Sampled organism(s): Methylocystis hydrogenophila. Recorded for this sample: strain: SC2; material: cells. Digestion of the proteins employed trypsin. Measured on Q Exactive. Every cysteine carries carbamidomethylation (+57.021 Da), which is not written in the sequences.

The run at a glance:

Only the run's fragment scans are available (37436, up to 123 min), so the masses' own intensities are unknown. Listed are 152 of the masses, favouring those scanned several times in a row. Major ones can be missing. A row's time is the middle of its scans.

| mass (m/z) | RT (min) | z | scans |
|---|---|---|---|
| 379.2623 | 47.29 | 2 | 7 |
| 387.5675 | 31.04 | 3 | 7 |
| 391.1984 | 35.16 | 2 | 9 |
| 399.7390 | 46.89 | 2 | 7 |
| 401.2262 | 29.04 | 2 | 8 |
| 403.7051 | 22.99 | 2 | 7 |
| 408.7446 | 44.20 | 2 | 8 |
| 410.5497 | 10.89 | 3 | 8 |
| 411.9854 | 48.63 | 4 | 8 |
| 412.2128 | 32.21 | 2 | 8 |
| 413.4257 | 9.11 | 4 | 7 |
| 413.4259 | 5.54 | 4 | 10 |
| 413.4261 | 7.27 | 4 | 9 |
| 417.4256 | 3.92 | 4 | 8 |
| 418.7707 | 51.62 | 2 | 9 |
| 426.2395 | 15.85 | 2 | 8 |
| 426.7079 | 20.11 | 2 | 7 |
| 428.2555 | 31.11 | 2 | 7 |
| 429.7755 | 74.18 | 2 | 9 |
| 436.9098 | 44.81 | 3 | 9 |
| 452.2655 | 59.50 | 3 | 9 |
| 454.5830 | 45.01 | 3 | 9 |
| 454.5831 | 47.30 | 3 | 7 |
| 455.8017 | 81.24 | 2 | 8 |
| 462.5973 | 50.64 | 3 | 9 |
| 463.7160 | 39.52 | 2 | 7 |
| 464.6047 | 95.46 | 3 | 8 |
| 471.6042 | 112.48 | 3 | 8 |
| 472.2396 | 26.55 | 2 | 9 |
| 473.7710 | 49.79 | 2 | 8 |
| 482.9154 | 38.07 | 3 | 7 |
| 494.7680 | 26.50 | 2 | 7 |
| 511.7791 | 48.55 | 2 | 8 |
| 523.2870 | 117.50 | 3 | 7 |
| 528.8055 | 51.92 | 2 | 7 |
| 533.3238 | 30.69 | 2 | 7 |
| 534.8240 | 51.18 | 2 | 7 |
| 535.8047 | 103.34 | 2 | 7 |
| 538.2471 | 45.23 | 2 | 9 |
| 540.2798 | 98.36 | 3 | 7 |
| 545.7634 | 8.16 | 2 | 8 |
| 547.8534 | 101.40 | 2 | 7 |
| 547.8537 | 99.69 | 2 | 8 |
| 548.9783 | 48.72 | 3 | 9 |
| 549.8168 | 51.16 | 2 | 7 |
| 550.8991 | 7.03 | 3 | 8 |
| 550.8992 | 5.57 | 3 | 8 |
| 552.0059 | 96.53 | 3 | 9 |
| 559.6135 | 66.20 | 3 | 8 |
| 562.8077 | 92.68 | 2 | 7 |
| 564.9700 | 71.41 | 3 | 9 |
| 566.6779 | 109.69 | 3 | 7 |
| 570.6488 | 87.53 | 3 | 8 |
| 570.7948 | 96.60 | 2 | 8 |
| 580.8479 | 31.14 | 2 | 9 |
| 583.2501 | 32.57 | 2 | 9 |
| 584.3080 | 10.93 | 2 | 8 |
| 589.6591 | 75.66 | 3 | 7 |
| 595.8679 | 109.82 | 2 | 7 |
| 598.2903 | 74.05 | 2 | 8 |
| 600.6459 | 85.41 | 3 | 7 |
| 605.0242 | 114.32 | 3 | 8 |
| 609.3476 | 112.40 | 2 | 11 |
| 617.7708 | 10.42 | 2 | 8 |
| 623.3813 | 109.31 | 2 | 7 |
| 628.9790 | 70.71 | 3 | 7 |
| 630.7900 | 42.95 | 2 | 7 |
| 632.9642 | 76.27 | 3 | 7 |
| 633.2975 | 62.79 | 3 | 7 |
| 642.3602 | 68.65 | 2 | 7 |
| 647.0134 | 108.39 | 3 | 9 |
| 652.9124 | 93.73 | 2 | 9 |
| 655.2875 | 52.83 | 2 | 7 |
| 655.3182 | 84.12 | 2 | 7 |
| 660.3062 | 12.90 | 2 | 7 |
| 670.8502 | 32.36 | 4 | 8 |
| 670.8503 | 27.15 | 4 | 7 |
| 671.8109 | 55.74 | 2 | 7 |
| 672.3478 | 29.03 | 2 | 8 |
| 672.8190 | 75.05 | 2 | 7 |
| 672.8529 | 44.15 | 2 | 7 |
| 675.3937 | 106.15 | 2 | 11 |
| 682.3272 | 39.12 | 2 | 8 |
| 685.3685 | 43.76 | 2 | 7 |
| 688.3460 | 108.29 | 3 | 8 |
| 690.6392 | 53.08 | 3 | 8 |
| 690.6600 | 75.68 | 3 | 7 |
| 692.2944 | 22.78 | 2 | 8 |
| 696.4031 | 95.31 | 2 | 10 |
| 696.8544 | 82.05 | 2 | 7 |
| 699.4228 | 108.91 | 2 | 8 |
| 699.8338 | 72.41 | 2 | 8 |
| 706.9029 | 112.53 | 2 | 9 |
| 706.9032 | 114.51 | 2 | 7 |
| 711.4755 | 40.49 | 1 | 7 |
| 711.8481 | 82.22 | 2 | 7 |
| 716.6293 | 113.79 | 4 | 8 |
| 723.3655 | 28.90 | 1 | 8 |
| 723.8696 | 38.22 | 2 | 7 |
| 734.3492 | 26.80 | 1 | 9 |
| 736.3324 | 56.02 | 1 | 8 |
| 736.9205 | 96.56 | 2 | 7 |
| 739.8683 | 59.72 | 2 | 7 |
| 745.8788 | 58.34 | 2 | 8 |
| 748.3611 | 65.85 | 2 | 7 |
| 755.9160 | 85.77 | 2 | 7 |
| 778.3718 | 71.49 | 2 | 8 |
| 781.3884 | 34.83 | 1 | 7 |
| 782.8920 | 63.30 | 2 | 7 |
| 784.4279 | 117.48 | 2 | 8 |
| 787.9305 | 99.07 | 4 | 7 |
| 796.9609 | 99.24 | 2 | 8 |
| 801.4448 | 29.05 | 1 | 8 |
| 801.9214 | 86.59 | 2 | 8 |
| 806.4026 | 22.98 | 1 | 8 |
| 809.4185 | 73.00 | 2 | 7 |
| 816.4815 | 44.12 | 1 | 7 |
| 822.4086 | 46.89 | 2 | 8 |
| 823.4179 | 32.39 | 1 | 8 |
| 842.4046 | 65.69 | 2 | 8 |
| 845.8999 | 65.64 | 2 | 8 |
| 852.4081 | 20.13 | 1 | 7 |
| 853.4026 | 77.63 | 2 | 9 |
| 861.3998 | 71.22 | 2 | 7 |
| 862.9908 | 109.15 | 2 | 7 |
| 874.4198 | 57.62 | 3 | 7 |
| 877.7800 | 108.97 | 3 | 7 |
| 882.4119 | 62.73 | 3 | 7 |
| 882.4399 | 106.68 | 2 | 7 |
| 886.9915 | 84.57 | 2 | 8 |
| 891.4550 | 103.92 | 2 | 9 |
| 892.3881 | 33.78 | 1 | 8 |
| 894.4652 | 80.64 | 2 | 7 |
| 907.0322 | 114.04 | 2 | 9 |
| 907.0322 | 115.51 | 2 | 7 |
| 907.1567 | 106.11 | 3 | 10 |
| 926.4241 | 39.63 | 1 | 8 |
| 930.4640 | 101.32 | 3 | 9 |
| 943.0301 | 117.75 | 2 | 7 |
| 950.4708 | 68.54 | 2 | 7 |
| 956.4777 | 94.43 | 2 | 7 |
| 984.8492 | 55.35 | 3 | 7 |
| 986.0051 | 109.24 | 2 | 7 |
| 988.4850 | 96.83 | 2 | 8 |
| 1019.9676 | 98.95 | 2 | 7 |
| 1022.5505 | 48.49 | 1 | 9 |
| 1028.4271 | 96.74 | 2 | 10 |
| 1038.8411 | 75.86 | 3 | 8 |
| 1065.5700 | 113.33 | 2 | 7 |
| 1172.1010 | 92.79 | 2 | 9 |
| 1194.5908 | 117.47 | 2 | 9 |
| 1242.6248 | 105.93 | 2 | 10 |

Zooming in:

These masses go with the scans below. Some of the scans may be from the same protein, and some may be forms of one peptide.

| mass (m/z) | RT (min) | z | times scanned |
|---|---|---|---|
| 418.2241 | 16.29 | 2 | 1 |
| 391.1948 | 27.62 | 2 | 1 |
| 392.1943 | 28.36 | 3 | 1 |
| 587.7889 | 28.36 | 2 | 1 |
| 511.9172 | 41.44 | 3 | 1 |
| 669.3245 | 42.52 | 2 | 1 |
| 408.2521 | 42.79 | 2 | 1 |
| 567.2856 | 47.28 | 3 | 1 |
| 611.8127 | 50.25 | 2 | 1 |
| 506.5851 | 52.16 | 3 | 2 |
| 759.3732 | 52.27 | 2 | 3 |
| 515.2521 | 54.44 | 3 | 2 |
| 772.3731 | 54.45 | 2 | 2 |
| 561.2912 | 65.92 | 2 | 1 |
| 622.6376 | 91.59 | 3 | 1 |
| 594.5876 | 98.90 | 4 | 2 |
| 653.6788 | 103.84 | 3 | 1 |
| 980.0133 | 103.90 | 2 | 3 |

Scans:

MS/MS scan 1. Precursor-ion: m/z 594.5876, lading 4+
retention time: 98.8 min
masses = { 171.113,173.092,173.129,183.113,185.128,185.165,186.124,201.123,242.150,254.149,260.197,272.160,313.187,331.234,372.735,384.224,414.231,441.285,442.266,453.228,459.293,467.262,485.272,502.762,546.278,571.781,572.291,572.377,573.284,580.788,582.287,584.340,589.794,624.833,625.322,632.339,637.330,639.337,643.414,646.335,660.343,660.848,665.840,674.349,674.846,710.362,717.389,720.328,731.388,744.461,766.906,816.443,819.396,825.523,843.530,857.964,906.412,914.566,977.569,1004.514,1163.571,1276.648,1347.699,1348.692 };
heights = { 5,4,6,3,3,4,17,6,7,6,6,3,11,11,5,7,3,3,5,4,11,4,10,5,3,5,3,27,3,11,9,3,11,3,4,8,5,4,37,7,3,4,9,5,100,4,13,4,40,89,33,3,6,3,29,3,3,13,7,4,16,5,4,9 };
Annotated peaks: none
First choice: no reliable match

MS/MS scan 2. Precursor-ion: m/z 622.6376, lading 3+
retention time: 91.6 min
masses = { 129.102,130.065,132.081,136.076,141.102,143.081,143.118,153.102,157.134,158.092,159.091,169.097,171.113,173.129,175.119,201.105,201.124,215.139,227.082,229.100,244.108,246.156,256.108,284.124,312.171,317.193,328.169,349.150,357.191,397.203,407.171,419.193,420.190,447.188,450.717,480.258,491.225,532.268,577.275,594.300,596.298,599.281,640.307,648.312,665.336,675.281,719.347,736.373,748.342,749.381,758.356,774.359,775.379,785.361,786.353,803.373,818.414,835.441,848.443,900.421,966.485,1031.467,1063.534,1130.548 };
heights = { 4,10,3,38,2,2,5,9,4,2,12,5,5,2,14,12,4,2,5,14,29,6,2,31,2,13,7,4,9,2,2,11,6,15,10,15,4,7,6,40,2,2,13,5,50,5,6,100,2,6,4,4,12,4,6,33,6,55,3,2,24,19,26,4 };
Annotated peaks:
  175.119 y1 +R
  246.156 y2 +A
  317.193 y3 +A
  480.258 y4 +Y
  594.300 y5 +N
  665.336 y6 +A
  736.373 y7 +A
  835.441 y8 +V
  966.485 y9 +M
  1063.534 y10 +P
  532.268 y10++
  244.108 b2 +WG
  357.191 b3 +L
  640.307 b6 +PAD
  803.373 b7 +Y
  900.421 b8 +P
  1031.467 b9 +M
  158.092 y1-NH3
  577.275 y5-NH3
  648.312 y6-NH3
  719.347 y7-NH3
  818.414 y8-NH3
  785.361 b7-H2O
  775.379 a7
  141.102 int. PA-CO
  143.081 int. AA
  143.118 int. GL-CO
  169.097 int. PA
  171.113 int. GL
  201.105 int. PM-CO
  229.100 int. PM
  284.124 int. PAD
  328.169 int. PMV
  349.150 int. ANY
  420.190 int. AANY
  447.188 int. PADY
  675.281 int. PADYPM
  136.076 imm(Y)
  159.091 imm(W)
First choice: WGLPADYPMVAANYAAR - secure

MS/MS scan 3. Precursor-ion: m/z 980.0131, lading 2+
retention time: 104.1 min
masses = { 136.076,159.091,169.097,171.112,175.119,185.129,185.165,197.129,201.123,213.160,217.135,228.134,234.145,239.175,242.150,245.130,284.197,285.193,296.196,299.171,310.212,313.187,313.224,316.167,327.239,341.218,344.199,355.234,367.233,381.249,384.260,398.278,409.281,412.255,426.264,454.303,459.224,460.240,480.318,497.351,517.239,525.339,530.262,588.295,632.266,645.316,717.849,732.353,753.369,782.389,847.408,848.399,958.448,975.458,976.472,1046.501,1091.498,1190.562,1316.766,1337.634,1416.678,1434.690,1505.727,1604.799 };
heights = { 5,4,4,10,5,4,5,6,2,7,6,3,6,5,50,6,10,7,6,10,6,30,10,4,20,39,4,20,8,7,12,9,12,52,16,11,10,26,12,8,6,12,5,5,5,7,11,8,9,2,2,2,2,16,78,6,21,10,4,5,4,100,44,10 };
Annotated peaks:
  234.145 y2 +SK
  460.240 y4 +PE
  588.295 y5 +Q
  645.316 y6 +G
  732.353 y7 +S
  976.472 y9 +PF
  1091.498 y10 +D
  1190.562 y11 +V
  1337.634 y12 +F
  1434.690 y13 +P
  717.849 y13++
  1505.727 y14 +A
  753.369 y14++
  1604.799 y15 +V
  171.112 b2 +IG
  242.150 b3 +A
  355.234 b4 +L
  454.303 b5 +V
  525.339 b6 +A
  1416.678 y13-H2O
  327.239 a4
  169.097 int. AP
  185.129 int. AL
  185.165 int. LV-CO
  213.160 int. LV
  217.135 int. PF-CO
  245.130 int. PF
  284.197 int. ALV
  316.167 int. APF
  341.218 int. GALV
  344.199 int. PFV
  381.249 int. LVAP
  459.224 int. PFVD
  517.239 int. PFSGQ
First choice: IGALVAPFVDPFSGQPESK - secure

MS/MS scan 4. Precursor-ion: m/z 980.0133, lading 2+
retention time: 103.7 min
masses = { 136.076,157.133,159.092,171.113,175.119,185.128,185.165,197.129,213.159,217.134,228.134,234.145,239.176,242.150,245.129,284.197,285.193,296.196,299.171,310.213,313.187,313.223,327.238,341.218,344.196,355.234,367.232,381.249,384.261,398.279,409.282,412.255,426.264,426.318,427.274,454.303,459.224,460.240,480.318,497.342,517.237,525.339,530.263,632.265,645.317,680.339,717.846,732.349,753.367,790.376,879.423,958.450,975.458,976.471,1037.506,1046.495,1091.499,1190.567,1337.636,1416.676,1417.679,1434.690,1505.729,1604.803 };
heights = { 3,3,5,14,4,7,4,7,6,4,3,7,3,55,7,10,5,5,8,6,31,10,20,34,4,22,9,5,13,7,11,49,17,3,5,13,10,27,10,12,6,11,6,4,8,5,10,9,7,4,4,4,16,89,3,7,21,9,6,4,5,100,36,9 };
The same precursor as scan 3 and at about the same time. The peaks in common include that scan's y10, y11, y12, y13, y13++, y14, y14++ and y15.
Annotated peaks:
  234.145 y2 +SK
  460.240 y4 +PE
  645.317 y6 +GQ
  732.349 y7 +S
  879.423 y8 +F
  976.471 y9 +P
  1091.499 y10 +D
  1190.567 y11 +V
  1337.636 y12 +F
  1434.690 y13 +P
  717.846 y13++
  1505.729 y14 +A
  753.367 y14++
  1604.803 y15 +V
  171.113 b2 +IG
  242.150 b3 +A
  355.234 b4 +L
  454.303 b5 +V
  525.339 b6 +A
  1416.676 y13-H2O
  327.238 a4
  497.342 a6
  157.133 int. AL-CO
  185.128 int. AL
  185.165 int. LV-CO
  213.159 int. LV
  217.134 int. PF-CO
  245.129 int. PF
  284.197 int. ALV
  341.218 int. GALV
  344.196 int. PFV
  381.249 int. LVAP
  459.224 int. PFVD
  517.237 int. PFSGQ
  1417.679 y13-H2O M+1
First choice: IGALVAPFVDPFSGQPESK - secure

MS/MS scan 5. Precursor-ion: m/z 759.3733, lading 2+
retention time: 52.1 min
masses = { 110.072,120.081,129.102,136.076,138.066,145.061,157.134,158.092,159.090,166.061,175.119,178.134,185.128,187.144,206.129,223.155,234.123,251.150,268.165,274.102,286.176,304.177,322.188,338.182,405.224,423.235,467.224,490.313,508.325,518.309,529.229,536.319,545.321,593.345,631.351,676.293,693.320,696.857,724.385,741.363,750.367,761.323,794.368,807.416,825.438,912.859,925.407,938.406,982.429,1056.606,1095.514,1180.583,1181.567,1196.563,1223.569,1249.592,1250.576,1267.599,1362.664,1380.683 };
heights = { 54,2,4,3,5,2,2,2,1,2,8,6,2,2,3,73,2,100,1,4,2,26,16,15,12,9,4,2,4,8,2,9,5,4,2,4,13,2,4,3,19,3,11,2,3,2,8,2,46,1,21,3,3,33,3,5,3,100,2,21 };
Annotated peaks:
  175.119 y1 +R
  338.182 y2 +Y
  467.224 y3 +E
  693.320 y5 +PE
  794.368 y6 +T
  925.407 y7 +M
  982.429 y8 +G
  1095.514 y9 +L
  1196.563 y10 +T
  1267.599 y11 +A
  1380.683 y12 +L
  251.150 b2 +HL
  322.188 b3 +A
  423.235 b4 +T
  536.319 b5 +L
  593.345 b6 +G
  724.385 b7 +M
  158.092 y1-NH3
  676.293 y5-NH3
  1249.592 y11-H2O
  1250.576 y11-NH3
  1362.664 y12-H2O
  304.177 b3-H2O
  405.224 b4-H2O
  518.309 b5-H2O
  807.416 b8-H2O
  223.155 a2
  508.325 a5
  750.367 p-H2O++
  157.134 int. LA-CO
  185.128 int. LA
  268.165 int. LAT-H2O
  286.176 int. LAT
  110.072 imm(H)
  136.076 imm(Y)
First choice: HLATLGMTPEEYR - secure

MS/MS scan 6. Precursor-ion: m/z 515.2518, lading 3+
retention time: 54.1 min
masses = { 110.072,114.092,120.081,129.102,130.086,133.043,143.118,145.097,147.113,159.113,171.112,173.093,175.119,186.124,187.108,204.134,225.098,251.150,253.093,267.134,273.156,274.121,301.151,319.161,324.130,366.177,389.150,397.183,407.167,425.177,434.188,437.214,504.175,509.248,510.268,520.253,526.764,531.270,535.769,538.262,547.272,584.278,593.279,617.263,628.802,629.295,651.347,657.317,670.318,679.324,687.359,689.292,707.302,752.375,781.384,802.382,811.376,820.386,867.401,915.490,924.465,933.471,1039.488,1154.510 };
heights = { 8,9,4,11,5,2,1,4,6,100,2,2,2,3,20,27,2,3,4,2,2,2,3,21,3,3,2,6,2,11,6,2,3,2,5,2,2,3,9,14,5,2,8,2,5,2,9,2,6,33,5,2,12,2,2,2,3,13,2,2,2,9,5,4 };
Annotated peaks:
  147.113 y1 +K
  204.134 y2 +G
  319.161 y3 +D
  434.188 y4 +D
  547.272 y5 +L
  707.302 y6 +C
  820.386 y7 +I
  933.471 y8 +L
  535.769 y9++ +H
  593.279 y10++ +D
  628.802 y11++ +A
  679.324 y12++ +T
  187.108 b2 +SV
  129.102 y1-H2O
  130.086 y1-NH3
  186.124 y2-H2O
  301.151 y3-H2O
  689.292 y6-H2O
  802.382 y7-H2O
  526.764 y9-H2O++
  584.278 y10-H2O++
  670.318 y12-H2O++
  159.113 a2
  509.248 p-H2O+++
  145.097 int. TA-CO
  173.093 int. TA
  225.098 int. DH-CO
  251.150 int. HL
  253.093 int. DH
  274.121 int. IC
  324.130 int. ADH
  366.177 int. DHL
  389.150 int. CLD
  425.177 int. TADH
  437.214 int. ADHL
  504.175 int. CLDD
  110.072 imm(H)
  133.043 imm(C(cam))
First choice: SVTADHLICLDDGK - secure

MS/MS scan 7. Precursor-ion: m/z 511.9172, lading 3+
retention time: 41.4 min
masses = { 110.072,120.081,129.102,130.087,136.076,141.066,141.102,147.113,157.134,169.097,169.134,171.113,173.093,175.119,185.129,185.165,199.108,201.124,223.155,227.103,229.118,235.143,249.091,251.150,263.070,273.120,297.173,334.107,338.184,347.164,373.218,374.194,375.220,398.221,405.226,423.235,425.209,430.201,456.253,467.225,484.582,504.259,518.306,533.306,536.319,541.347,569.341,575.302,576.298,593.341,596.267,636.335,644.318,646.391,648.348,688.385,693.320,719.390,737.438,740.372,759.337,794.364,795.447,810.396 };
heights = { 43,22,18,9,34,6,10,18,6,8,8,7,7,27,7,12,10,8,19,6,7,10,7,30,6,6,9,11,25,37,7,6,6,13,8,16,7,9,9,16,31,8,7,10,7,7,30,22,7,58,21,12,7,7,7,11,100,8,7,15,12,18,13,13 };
Compared with scan 5, this peptide measures about 16.00 Da heavier. Recurring here: scan 5's b4, b5, b6, y1, y2, y3, y5 and y6. Moved by the same mass: scan 5's b7 to 740.372.
Annotated peaks:
  175.119 y1 +R
  338.184 y2 +Y
  467.225 y3 +E
  596.267 y4 +E
  693.320 y5 +P
  347.164 y5++
  794.364 y6 +T
  251.150 b2 +HL
  423.235 b4 +AT
  536.319 b5 +L
  593.341 b6 +G
  297.173 b6++
  740.372 b7 +M(ox)
  405.226 b4-H2O
  518.306 b5-H2O
  223.155 a2
  157.134 int. LA-CO
  171.113 int. LG
  173.093 int. AT
  185.129 int. LA
  199.108 int. TP
  227.103 int. PE
  249.091 int. M(ox)T
  110.072 imm(H)
  136.076 imm(Y)
First choice: HLATLGM(ox)TPEEYR - secure

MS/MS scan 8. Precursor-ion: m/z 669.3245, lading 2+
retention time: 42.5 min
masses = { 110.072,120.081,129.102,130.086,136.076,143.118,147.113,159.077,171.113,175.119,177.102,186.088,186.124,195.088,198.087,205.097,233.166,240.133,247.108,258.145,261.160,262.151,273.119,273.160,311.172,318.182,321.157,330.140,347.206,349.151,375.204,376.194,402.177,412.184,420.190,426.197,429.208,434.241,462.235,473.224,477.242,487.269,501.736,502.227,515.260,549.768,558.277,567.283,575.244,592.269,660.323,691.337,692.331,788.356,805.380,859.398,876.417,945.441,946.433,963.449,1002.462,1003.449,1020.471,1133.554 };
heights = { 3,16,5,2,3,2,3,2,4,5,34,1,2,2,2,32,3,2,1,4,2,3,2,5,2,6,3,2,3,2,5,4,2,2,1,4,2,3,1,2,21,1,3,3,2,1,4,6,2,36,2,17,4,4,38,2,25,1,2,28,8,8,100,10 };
Annotated peaks:
  175.119 y1 +R
  262.151 y2 +S
  376.194 y3 +N
  477.242 y4 +T
  592.269 y5 +D
  691.337 y6 +V
  805.380 y7 +N
  876.417 y8 +A
  963.449 y9 +S
  1020.471 y10 +G
  1133.554 y11 +I
  567.283 y11++
  205.097 b2 +GF
  318.182 b3 +I
  375.204 b4 +G
  462.235 b5 +S
  575.244 y5-NH3
  788.356 y7-NH3
  859.398 y8-NH3
  473.224 y9-H2O++
  1002.462 y10-H2O
  1003.449 y10-NH3
  501.736 y10-H2O++
  502.227 y10-NH3++
  558.277 y11-H2O++
  515.260 b6-H2O
  177.102 a2
  347.206 a4
  434.241 a5
  660.323 p-H2O++
  143.118 int. IG-CO
  159.077 int. SA
  171.113 int. IG
  186.088 int. AN
  233.166 int. FI-CO
  240.133 int. IGS-H2O
  258.145 int. IGS
  261.160 int. FI
  273.119 int. SAN
  330.140 int. GSAN
  120.081 imm(F)
First choice: GFIGSANVDTNSR - secure

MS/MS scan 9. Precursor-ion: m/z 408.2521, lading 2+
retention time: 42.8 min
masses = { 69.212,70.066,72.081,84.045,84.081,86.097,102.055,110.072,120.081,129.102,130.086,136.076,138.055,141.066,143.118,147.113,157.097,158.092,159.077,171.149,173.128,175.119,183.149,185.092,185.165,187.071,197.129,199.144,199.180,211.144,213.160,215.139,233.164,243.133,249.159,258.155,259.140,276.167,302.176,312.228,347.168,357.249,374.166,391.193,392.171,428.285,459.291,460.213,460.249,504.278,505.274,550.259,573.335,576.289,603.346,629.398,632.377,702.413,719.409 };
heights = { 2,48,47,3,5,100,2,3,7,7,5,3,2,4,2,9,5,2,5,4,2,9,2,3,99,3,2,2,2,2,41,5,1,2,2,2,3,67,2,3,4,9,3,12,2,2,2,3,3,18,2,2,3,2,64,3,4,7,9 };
Annotated peaks:
  175.119 y1 +R
  276.167 y2 +T
  391.193 y3 +D
  504.278 y4 +I
  603.346 y5 +V
  302.176 y5++
  702.413 y6 +V
  213.160 b2 +LV
  312.228 b3 +V
  158.092 y1-NH3
  258.155 y2-H2O
  259.140 y2-NH3
  374.166 y3-NH3
  185.165 a2
  171.149 int. VV-CO
  199.144 int. VV
  72.081 imm(V)
  86.097 imm(L/I)
First choice: LVVIDTR - secure

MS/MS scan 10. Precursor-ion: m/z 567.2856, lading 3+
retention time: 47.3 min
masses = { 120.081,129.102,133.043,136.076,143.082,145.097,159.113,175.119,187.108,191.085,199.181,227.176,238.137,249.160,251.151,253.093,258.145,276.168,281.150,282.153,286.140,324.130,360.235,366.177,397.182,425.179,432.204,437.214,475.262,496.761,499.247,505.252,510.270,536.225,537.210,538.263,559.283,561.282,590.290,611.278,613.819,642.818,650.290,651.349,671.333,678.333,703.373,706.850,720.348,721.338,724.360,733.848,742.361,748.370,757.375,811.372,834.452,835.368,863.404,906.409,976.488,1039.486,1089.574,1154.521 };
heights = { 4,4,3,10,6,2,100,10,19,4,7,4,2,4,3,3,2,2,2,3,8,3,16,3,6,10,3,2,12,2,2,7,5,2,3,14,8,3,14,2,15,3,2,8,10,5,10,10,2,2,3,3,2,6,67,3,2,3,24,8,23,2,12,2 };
Relative to scan 6, this peptide measures about 156.10 Da heavier. The peaks in common include scan 6's b2. Shifted by that mass: scan 6's y2 to 360.235 (y3 here), y3 to 475.262 (y4 here), y4 to 590.290 (y5 here), y5 to 703.373 (y6 here), y6 to 863.404 (y7 here).
Annotated peaks:
  175.119 y1 +R
  360.235 y3 +GK
  475.262 y4 +D
  238.137 y4++
  590.290 y5 +D
  703.373 y6 +L
  863.404 y7 +C
  432.204 y7++
  976.488 y8 +I
  1089.574 y9 +L
  613.819 y10++ +H
  671.333 y11++ +D
  706.850 y12++ +A
  757.375 y13++ +T
  505.252 y13+++
  187.108 b2 +SV
  611.278 b6
  724.360 b7 +L
  499.247 b9++ +IC
  748.370 y13-H2O++
  159.113 a2
  561.282 p-H2O+++
  199.181 int. LI-CO
  227.176 int. LI
  251.151 int. HL
  253.093 int. DH
  324.130 int. ADH
  366.177 int. DHL
  425.179 int. TADH
  437.214 int. ADHL
  133.043 imm(C(cam))
First choice: SVTADHLICLDDGKR - secure

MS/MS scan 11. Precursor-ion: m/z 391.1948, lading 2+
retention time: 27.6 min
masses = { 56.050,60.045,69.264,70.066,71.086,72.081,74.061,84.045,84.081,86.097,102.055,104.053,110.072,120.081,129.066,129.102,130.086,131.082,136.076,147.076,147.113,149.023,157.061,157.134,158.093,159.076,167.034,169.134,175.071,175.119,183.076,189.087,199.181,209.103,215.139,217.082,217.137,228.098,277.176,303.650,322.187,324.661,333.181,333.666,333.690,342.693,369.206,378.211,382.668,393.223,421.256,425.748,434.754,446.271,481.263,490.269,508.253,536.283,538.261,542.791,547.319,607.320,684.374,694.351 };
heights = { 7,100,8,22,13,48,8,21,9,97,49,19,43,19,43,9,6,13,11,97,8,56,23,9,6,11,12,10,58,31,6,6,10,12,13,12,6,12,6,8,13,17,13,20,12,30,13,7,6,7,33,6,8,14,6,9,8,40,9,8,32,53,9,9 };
Annotated peaks:
  175.119 y1 +R
  322.187 y2 +F
  421.256 y3 +V
  536.283 y4 +D
  607.320 y5 +A
  694.351 y6 +S
  175.071 b2 +SS
  158.093 y1-NH3
  157.061 b2-H2O
  228.098 b3-H2O
  60.045 a1
  147.076 a2
  131.082 int. SA-CO
  159.076 int. SA
  72.081 imm(V)
  120.081 imm(F)
First choice: SSADVFR - secure

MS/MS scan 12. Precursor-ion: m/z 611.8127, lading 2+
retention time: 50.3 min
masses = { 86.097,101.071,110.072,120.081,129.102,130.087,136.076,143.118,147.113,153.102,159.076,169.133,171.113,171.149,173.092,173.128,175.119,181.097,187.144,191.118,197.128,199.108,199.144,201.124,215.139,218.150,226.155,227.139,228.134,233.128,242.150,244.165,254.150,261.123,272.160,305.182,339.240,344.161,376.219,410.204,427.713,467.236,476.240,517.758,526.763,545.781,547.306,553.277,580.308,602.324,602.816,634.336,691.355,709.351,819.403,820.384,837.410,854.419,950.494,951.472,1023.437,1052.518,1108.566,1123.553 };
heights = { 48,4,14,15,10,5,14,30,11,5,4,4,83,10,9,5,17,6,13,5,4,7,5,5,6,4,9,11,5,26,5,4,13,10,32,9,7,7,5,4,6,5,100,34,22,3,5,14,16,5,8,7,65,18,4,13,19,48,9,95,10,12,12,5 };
Annotated peaks:
  175.119 y1 +R
  547.306 y4 +CVL
  634.336 y5 +S
  691.355 y6 +G
  854.419 y7 +Y
  427.713 y7++
  951.472 y8 +P
  476.240 y8++
  1052.518 y9 +T
  526.763 y9++
  1123.553 y10 +A
  171.113 b2 +VA
  272.160 b3 +T
  467.236 y8-H2O++
  517.758 y9-H2O++
  553.277 y10-H2O++
  153.102 b2-H2O
  254.150 b3-H2O
  143.118 a2
  244.165 a3
  602.816 p-H2O++
  173.092 int. AT
  181.097 int. TP-H2O
  199.108 int. TP
  233.128 int. PY-CO
  261.123 int. PY
  86.097 imm(L/I)
  136.076 imm(Y)
First choice: VATPYGSCVLR - secure

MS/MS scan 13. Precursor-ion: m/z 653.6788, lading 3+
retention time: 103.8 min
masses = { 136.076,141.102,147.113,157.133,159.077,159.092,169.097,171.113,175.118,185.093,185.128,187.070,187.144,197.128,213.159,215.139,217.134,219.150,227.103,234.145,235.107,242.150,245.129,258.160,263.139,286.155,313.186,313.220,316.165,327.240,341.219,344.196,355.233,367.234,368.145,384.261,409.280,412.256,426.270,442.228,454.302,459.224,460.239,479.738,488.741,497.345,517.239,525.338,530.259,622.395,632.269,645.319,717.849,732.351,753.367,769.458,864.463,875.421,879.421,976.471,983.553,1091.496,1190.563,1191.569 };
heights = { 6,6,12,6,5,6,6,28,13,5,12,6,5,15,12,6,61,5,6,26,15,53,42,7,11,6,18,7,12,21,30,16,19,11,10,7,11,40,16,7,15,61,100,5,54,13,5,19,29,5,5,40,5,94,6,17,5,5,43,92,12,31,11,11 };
Same neutral mass as scan 4, at another charge and at about the same time. Shared peaks include scan 4's y6, y7, y8, y9, y10, y11, y13++ and y14++.
Annotated peaks:
  147.113 y1 +K
  234.145 y2 +S
  460.239 y4 +PE
  645.319 y6 +GQ
  732.351 y7 +S
  879.421 y8 +F
  976.471 y9 +P
  488.741 y9++
  1091.496 y10 +D
  1190.563 y11 +V
  717.849 y13++ +PF
  753.367 y14++ +A
  171.113 b2 +IG
  242.150 b3 +A
  355.233 b4 +L
  454.302 b5 +V
  525.338 b6 +A
  622.395 b7 +P
  769.458 b8 +F
  983.553 b10 +VD
  442.228 y4-H2O
  479.738 y9-H2O++
  327.240 a4
  497.345 a6
  141.102 int. AP-CO
  157.133 int. AL-CO
  169.097 int. AP
  185.128 int. AL
  213.159 int. LV
  217.134 int. PF-CO
  227.103 int. PE
  235.107 int. FS
  245.129 int. PF
  316.165 int. APF
  341.219 int. GALV
  344.196 int. PFV
  459.224 int. PFVD
  517.239 int. PFSGQ
  1191.569 y11 M+1
First choice: IGALVAPFVDPFSGQPESK - secure

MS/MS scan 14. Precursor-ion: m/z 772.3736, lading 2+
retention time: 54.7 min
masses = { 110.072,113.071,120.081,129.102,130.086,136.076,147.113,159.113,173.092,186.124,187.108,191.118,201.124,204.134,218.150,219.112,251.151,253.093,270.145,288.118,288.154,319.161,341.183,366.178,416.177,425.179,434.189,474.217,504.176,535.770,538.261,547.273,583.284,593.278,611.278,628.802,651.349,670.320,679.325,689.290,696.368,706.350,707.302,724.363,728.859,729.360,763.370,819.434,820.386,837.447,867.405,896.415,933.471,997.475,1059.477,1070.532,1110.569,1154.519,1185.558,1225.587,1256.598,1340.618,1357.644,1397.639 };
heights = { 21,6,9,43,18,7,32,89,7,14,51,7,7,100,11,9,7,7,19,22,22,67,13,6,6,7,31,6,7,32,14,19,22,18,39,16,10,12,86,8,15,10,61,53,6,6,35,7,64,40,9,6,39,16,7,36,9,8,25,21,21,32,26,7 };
Same neutral mass as scan 6, at another charge. Recurring here: that scan's y5, y6, y7, y8, y9++, y10++, y11++ and y12++.
Annotated peaks:
  147.113 y1 +K
  204.134 y2 +G
  319.161 y3 +D
  434.189 y4 +D
  547.273 y5 +L
  707.302 y6 +C
  820.386 y7 +I
  933.471 y8 +L
  1070.532 y9 +H
  535.770 y9++
  1185.558 y10 +D
  593.278 y10++
  1256.598 y11 +A
  628.802 y11++
  1357.644 y12 +T
  679.325 y12++
  728.859 y13++ +V
  187.108 b2 +SV
  288.154 b3 +T
  474.217 b5 +AD
  611.278 b6 +H
  724.363 b7 +L
  837.447 b8 +I
  997.475 b9 +C
  1110.569 b10 +L
  1225.587 b11 +D
  1340.618 b12 +D
  1397.639 b13 +G
  129.102 y1-H2O
  130.086 y1-NH3
  186.124 y2-H2O
  416.177 y4-H2O
  689.290 y6-H2O
  670.320 y12-H2O++
  270.145 b3-H2O
  341.183 b4-H2O
  706.350 b7-H2O
  819.434 b8-H2O
  159.113 a2
  583.284 a6
  696.368 a7
  763.370 p-H2O++
  173.092 int. TA
  201.124 int. VT
  251.151 int. HL
  253.093 int. DH
  288.118 int. TAD
  366.178 int. DHL
  425.179 int. TADH
  504.176 int. CLDD
  110.072 imm(H)
  729.360 y13++ M+1
First choice: SVTADHLICLDDGK - secure

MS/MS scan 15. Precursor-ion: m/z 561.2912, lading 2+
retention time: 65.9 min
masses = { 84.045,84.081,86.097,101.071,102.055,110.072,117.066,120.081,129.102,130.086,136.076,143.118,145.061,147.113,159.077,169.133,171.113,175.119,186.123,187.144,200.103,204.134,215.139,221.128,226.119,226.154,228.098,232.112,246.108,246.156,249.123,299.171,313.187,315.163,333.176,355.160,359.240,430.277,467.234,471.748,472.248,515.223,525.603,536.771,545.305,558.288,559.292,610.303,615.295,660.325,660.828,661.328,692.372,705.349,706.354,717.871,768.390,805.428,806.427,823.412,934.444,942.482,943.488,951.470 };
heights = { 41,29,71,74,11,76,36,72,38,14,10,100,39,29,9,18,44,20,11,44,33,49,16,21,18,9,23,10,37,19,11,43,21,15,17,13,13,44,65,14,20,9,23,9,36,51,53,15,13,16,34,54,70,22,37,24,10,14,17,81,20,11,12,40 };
Annotated peaks:
  175.119 y1 +R
  246.156 y2 +A
  359.240 y3 +I
  430.277 y4 +A
  545.305 y5 +D
  692.372 y6 +F
  823.412 y7 +M
  951.470 y8 +Q
  171.113 b2 +AV
  299.171 b3 +Q
  934.444 y8-NH3
  467.234 y8-H2O++
  143.118 a2
  84.045 imm(Q-NH3)
  86.097 imm(L/I)
  101.071 imm(Q)
  120.081 imm(F)
First choice: AVQMFDAIAR - secure

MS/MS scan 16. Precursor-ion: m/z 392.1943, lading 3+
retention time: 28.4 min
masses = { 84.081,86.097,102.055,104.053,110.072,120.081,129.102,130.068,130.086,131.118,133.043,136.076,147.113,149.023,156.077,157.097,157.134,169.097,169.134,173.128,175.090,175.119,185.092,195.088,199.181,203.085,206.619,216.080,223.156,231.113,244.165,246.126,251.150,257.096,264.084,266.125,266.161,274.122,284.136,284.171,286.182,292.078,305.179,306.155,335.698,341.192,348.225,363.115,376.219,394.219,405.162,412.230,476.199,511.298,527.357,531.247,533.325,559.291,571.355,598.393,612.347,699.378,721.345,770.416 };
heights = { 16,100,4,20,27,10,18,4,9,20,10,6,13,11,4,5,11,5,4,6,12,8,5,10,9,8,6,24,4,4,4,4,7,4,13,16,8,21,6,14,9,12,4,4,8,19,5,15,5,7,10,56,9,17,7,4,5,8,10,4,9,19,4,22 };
Annotated peaks:
  147.113 y1 +K
  284.171 y2 +H
  341.192 y3 +G
  412.230 y4 +A
  206.619 y4++
  511.298 y5 +V
  612.347 y6 +T
  699.378 y7 +S
  770.416 y8 +A
  531.247 y10++ +CM
  274.122 b2 +LC
  405.162 b3 +M
  476.199 b4 +A
  129.102 y1-H2O
  130.086 y1-NH3
  266.161 y2-H2O
  394.219 y4-H2O
  246.126 a2
  175.090 int. MA-CO
  195.088 int. GH
  203.085 int. MA
  264.084 int. CM-CO
  266.125 int. AGH
  292.078 int. CM
  363.115 int. CMA
  84.081 imm(K-NH3)
  86.097 imm(L/I)
  104.053 imm(M)
  110.072 imm(H)
  133.043 imm(C(cam))
First choice: LCMASTVAGHK - secure

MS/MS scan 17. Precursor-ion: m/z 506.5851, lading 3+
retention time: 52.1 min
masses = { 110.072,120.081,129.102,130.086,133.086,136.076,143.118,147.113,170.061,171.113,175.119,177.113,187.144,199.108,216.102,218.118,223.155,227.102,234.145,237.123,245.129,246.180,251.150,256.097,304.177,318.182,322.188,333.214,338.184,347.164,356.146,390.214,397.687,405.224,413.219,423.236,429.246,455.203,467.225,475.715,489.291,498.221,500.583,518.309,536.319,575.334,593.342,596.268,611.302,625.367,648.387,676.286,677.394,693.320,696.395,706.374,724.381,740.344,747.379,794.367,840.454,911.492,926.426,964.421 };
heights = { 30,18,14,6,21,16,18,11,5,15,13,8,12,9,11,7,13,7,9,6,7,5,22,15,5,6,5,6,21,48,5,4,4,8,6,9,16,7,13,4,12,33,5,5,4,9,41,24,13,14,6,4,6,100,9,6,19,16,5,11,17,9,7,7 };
The same neutral mass as scan 5, in a different charge state and at about the same time. Recurring here: that scan's b5, b6, b7, y1, y2, y3, y5 and y6.
Annotated peaks:
  175.119 y1 +R
  338.184 y2 +Y
  467.225 y3 +E
  596.268 y4 +E
  693.320 y5 +P
  347.164 y5++
  794.367 y6 +T
  397.687 y6++
  251.150 b2 +HL
  322.188 b3 +A
  423.236 b4 +T
  536.319 b5 +L
  593.342 b6 +G
  724.381 b7 +M
  413.219 b8++ +T
  964.421 y8-H2O
  304.177 b3-H2O
  405.224 b4-H2O
  518.309 b5-H2O
  575.334 b6-H2O
  706.374 b7-H2O
  223.155 a2
  500.583 p-H2O+++
  143.118 int. LG-CO
  171.113 int. LG
  199.108 int. TP
  227.102 int. PE
  356.146 int. PEE
  110.072 imm(H)
  136.076 imm(Y)
First choice: HLATLGMTPEEYR - secure

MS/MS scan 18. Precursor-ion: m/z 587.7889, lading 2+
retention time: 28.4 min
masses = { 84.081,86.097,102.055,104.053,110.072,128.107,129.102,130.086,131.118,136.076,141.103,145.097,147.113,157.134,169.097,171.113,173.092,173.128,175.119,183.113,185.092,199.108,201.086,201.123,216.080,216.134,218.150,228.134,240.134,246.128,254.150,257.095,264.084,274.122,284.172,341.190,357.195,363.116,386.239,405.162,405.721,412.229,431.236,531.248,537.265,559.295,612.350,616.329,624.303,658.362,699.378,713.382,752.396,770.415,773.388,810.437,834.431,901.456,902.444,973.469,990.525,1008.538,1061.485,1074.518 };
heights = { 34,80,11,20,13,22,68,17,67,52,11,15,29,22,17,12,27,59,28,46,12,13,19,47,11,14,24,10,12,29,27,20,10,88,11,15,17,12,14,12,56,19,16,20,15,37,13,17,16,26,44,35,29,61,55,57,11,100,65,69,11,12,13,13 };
Same neutral mass as scan 16, at another charge and at about the same time. The peaks in common include scan 16's y1, y2, y3, y4, y6, y7, y8 and y10++.
Annotated peaks:
  147.113 y1 +K
  284.172 y2 +H
  341.190 y3 +G
  412.229 y4 +A
  612.350 y6 +TV
  699.378 y7 +S
  770.415 y8 +A
  901.456 y9 +M
  1061.485 y10 +C
  531.248 y10++
  274.122 b2 +LC
  405.162 b3 +M
  129.102 y1-H2O
  130.086 y1-NH3
  246.128 a2
  228.134 int. VAG
  363.116 int. CMA
  84.081 imm(K-NH3)
  86.097 imm(L/I)
  104.053 imm(M)
  110.072 imm(H)
First choice: LCMASTVAGHK - secure

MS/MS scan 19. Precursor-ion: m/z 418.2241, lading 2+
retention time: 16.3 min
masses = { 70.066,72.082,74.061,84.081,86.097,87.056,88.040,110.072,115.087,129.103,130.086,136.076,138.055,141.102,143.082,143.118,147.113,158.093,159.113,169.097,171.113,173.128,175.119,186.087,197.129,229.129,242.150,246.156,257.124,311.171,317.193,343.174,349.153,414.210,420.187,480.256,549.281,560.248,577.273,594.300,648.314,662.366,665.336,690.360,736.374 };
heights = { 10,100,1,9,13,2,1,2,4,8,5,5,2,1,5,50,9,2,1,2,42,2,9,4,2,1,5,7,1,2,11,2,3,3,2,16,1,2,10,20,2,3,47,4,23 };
Relative to scan 2, the neutral mass is about 1030.46 Da lighter. Shared peaks include scan 2's y1, y2, y3, y4, y5, y6 and y7.
Annotated peaks:
  175.119 y1 +R
  246.156 y2 +A
  317.193 y3 +A
  480.256 y4 +Y
  594.300 y5 +N
  665.336 y6 +A
  736.374 y7 +A
  171.113 b2 +VA
  242.150 b3 +A
  158.093 y1-NH3
  229.129 y2-NH3
  577.273 y5-NH3
  648.314 y6-NH3
  143.118 a2
  115.087 int. AA-CO
  143.082 int. AA
  186.087 int. AN
  257.124 int. AAN
  349.153 int. ANY
  420.187 int. AANY
  72.082 imm(V)
  87.056 imm(N)
  136.076 imm(Y)
First choice: VAANYAAR - secure

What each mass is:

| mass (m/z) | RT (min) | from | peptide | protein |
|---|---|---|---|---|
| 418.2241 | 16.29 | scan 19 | VAANYAAR | MucR family transcriptional regulator (A0A3G8MA11) |
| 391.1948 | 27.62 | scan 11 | SSADVFR | Nitrate reductase (A0ABX6EJB3) |
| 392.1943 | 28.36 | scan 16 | LCMASTVAGHK | Nitrate reductase (A0ABX6EJB3) |
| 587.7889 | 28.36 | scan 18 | LCMASTVAGHK | Nitrate reductase (A0ABX6EJB3) |
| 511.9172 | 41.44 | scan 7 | HLATLGM(ox)TPEEYR | MucR family transcriptional regulator (A0A3G8MA11) |
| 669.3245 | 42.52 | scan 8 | GFIGSANVDTNSR | Nitrate reductase (A0ABX6EJB3) |
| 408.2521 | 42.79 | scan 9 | LVVIDTR | Nitrate reductase (A0ABX6EJB3) |
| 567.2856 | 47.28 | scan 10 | SVTADHLICLDDGKR | MucR family transcriptional regulator (A0A3G8MA11) |
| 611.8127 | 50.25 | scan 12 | VATPYGSCVLR | Nitrate reductase (A0ABX6EJB3) |
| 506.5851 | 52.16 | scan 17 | HLATLGMTPEEYR | MucR family transcriptional regulator (A0A3G8MA11) |
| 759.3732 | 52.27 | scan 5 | HLATLGMTPEEYR | MucR family transcriptional regulator (A0A3G8MA11) |
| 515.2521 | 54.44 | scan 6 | SVTADHLICLDDGK | MucR family transcriptional regulator (A0A3G8MA11) |
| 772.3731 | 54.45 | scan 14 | SVTADHLICLDDGK | MucR family transcriptional regulator (A0A3G8MA11) |
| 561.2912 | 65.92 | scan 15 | AVQMFDAIAR | Nitrate reductase (A0ABX6EJB3) |
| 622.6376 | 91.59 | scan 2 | WGLPADYPMVAANYAAR | MucR family transcriptional regulator (A0A3G8MA11) |
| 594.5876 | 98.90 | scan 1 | unlabelled | - |
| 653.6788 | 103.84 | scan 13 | IGALVAPFVDPFSGQPESK | Nitrate reductase (A0ABX6EJB3) |
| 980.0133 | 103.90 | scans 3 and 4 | IGALVAPFVDPFSGQPESK | Nitrate reductase (A0ABX6EJB3) |

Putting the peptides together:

- Scans 2, 5, 6, 7, 10, 14, 17 and 19: 5 peptides of MucR family transcriptional regulator (EHO51_17345, A0A3G8MA11, Methylocystis rosea). These scans cover residues 70-84, 91-103 and 106-122 of its 152 residues.
- Scans 3, 4, 8, 9, 11, 12, 13, 15, 16 and 18: 7 peptides of Nitrate reductase (F7D13_10505, A0ABX6EJB3, Methylocystis rosea). These scans cover residues 140-163, 213-219, 399-408, 516-522, 657-667 and 695-713 of its 926 residues.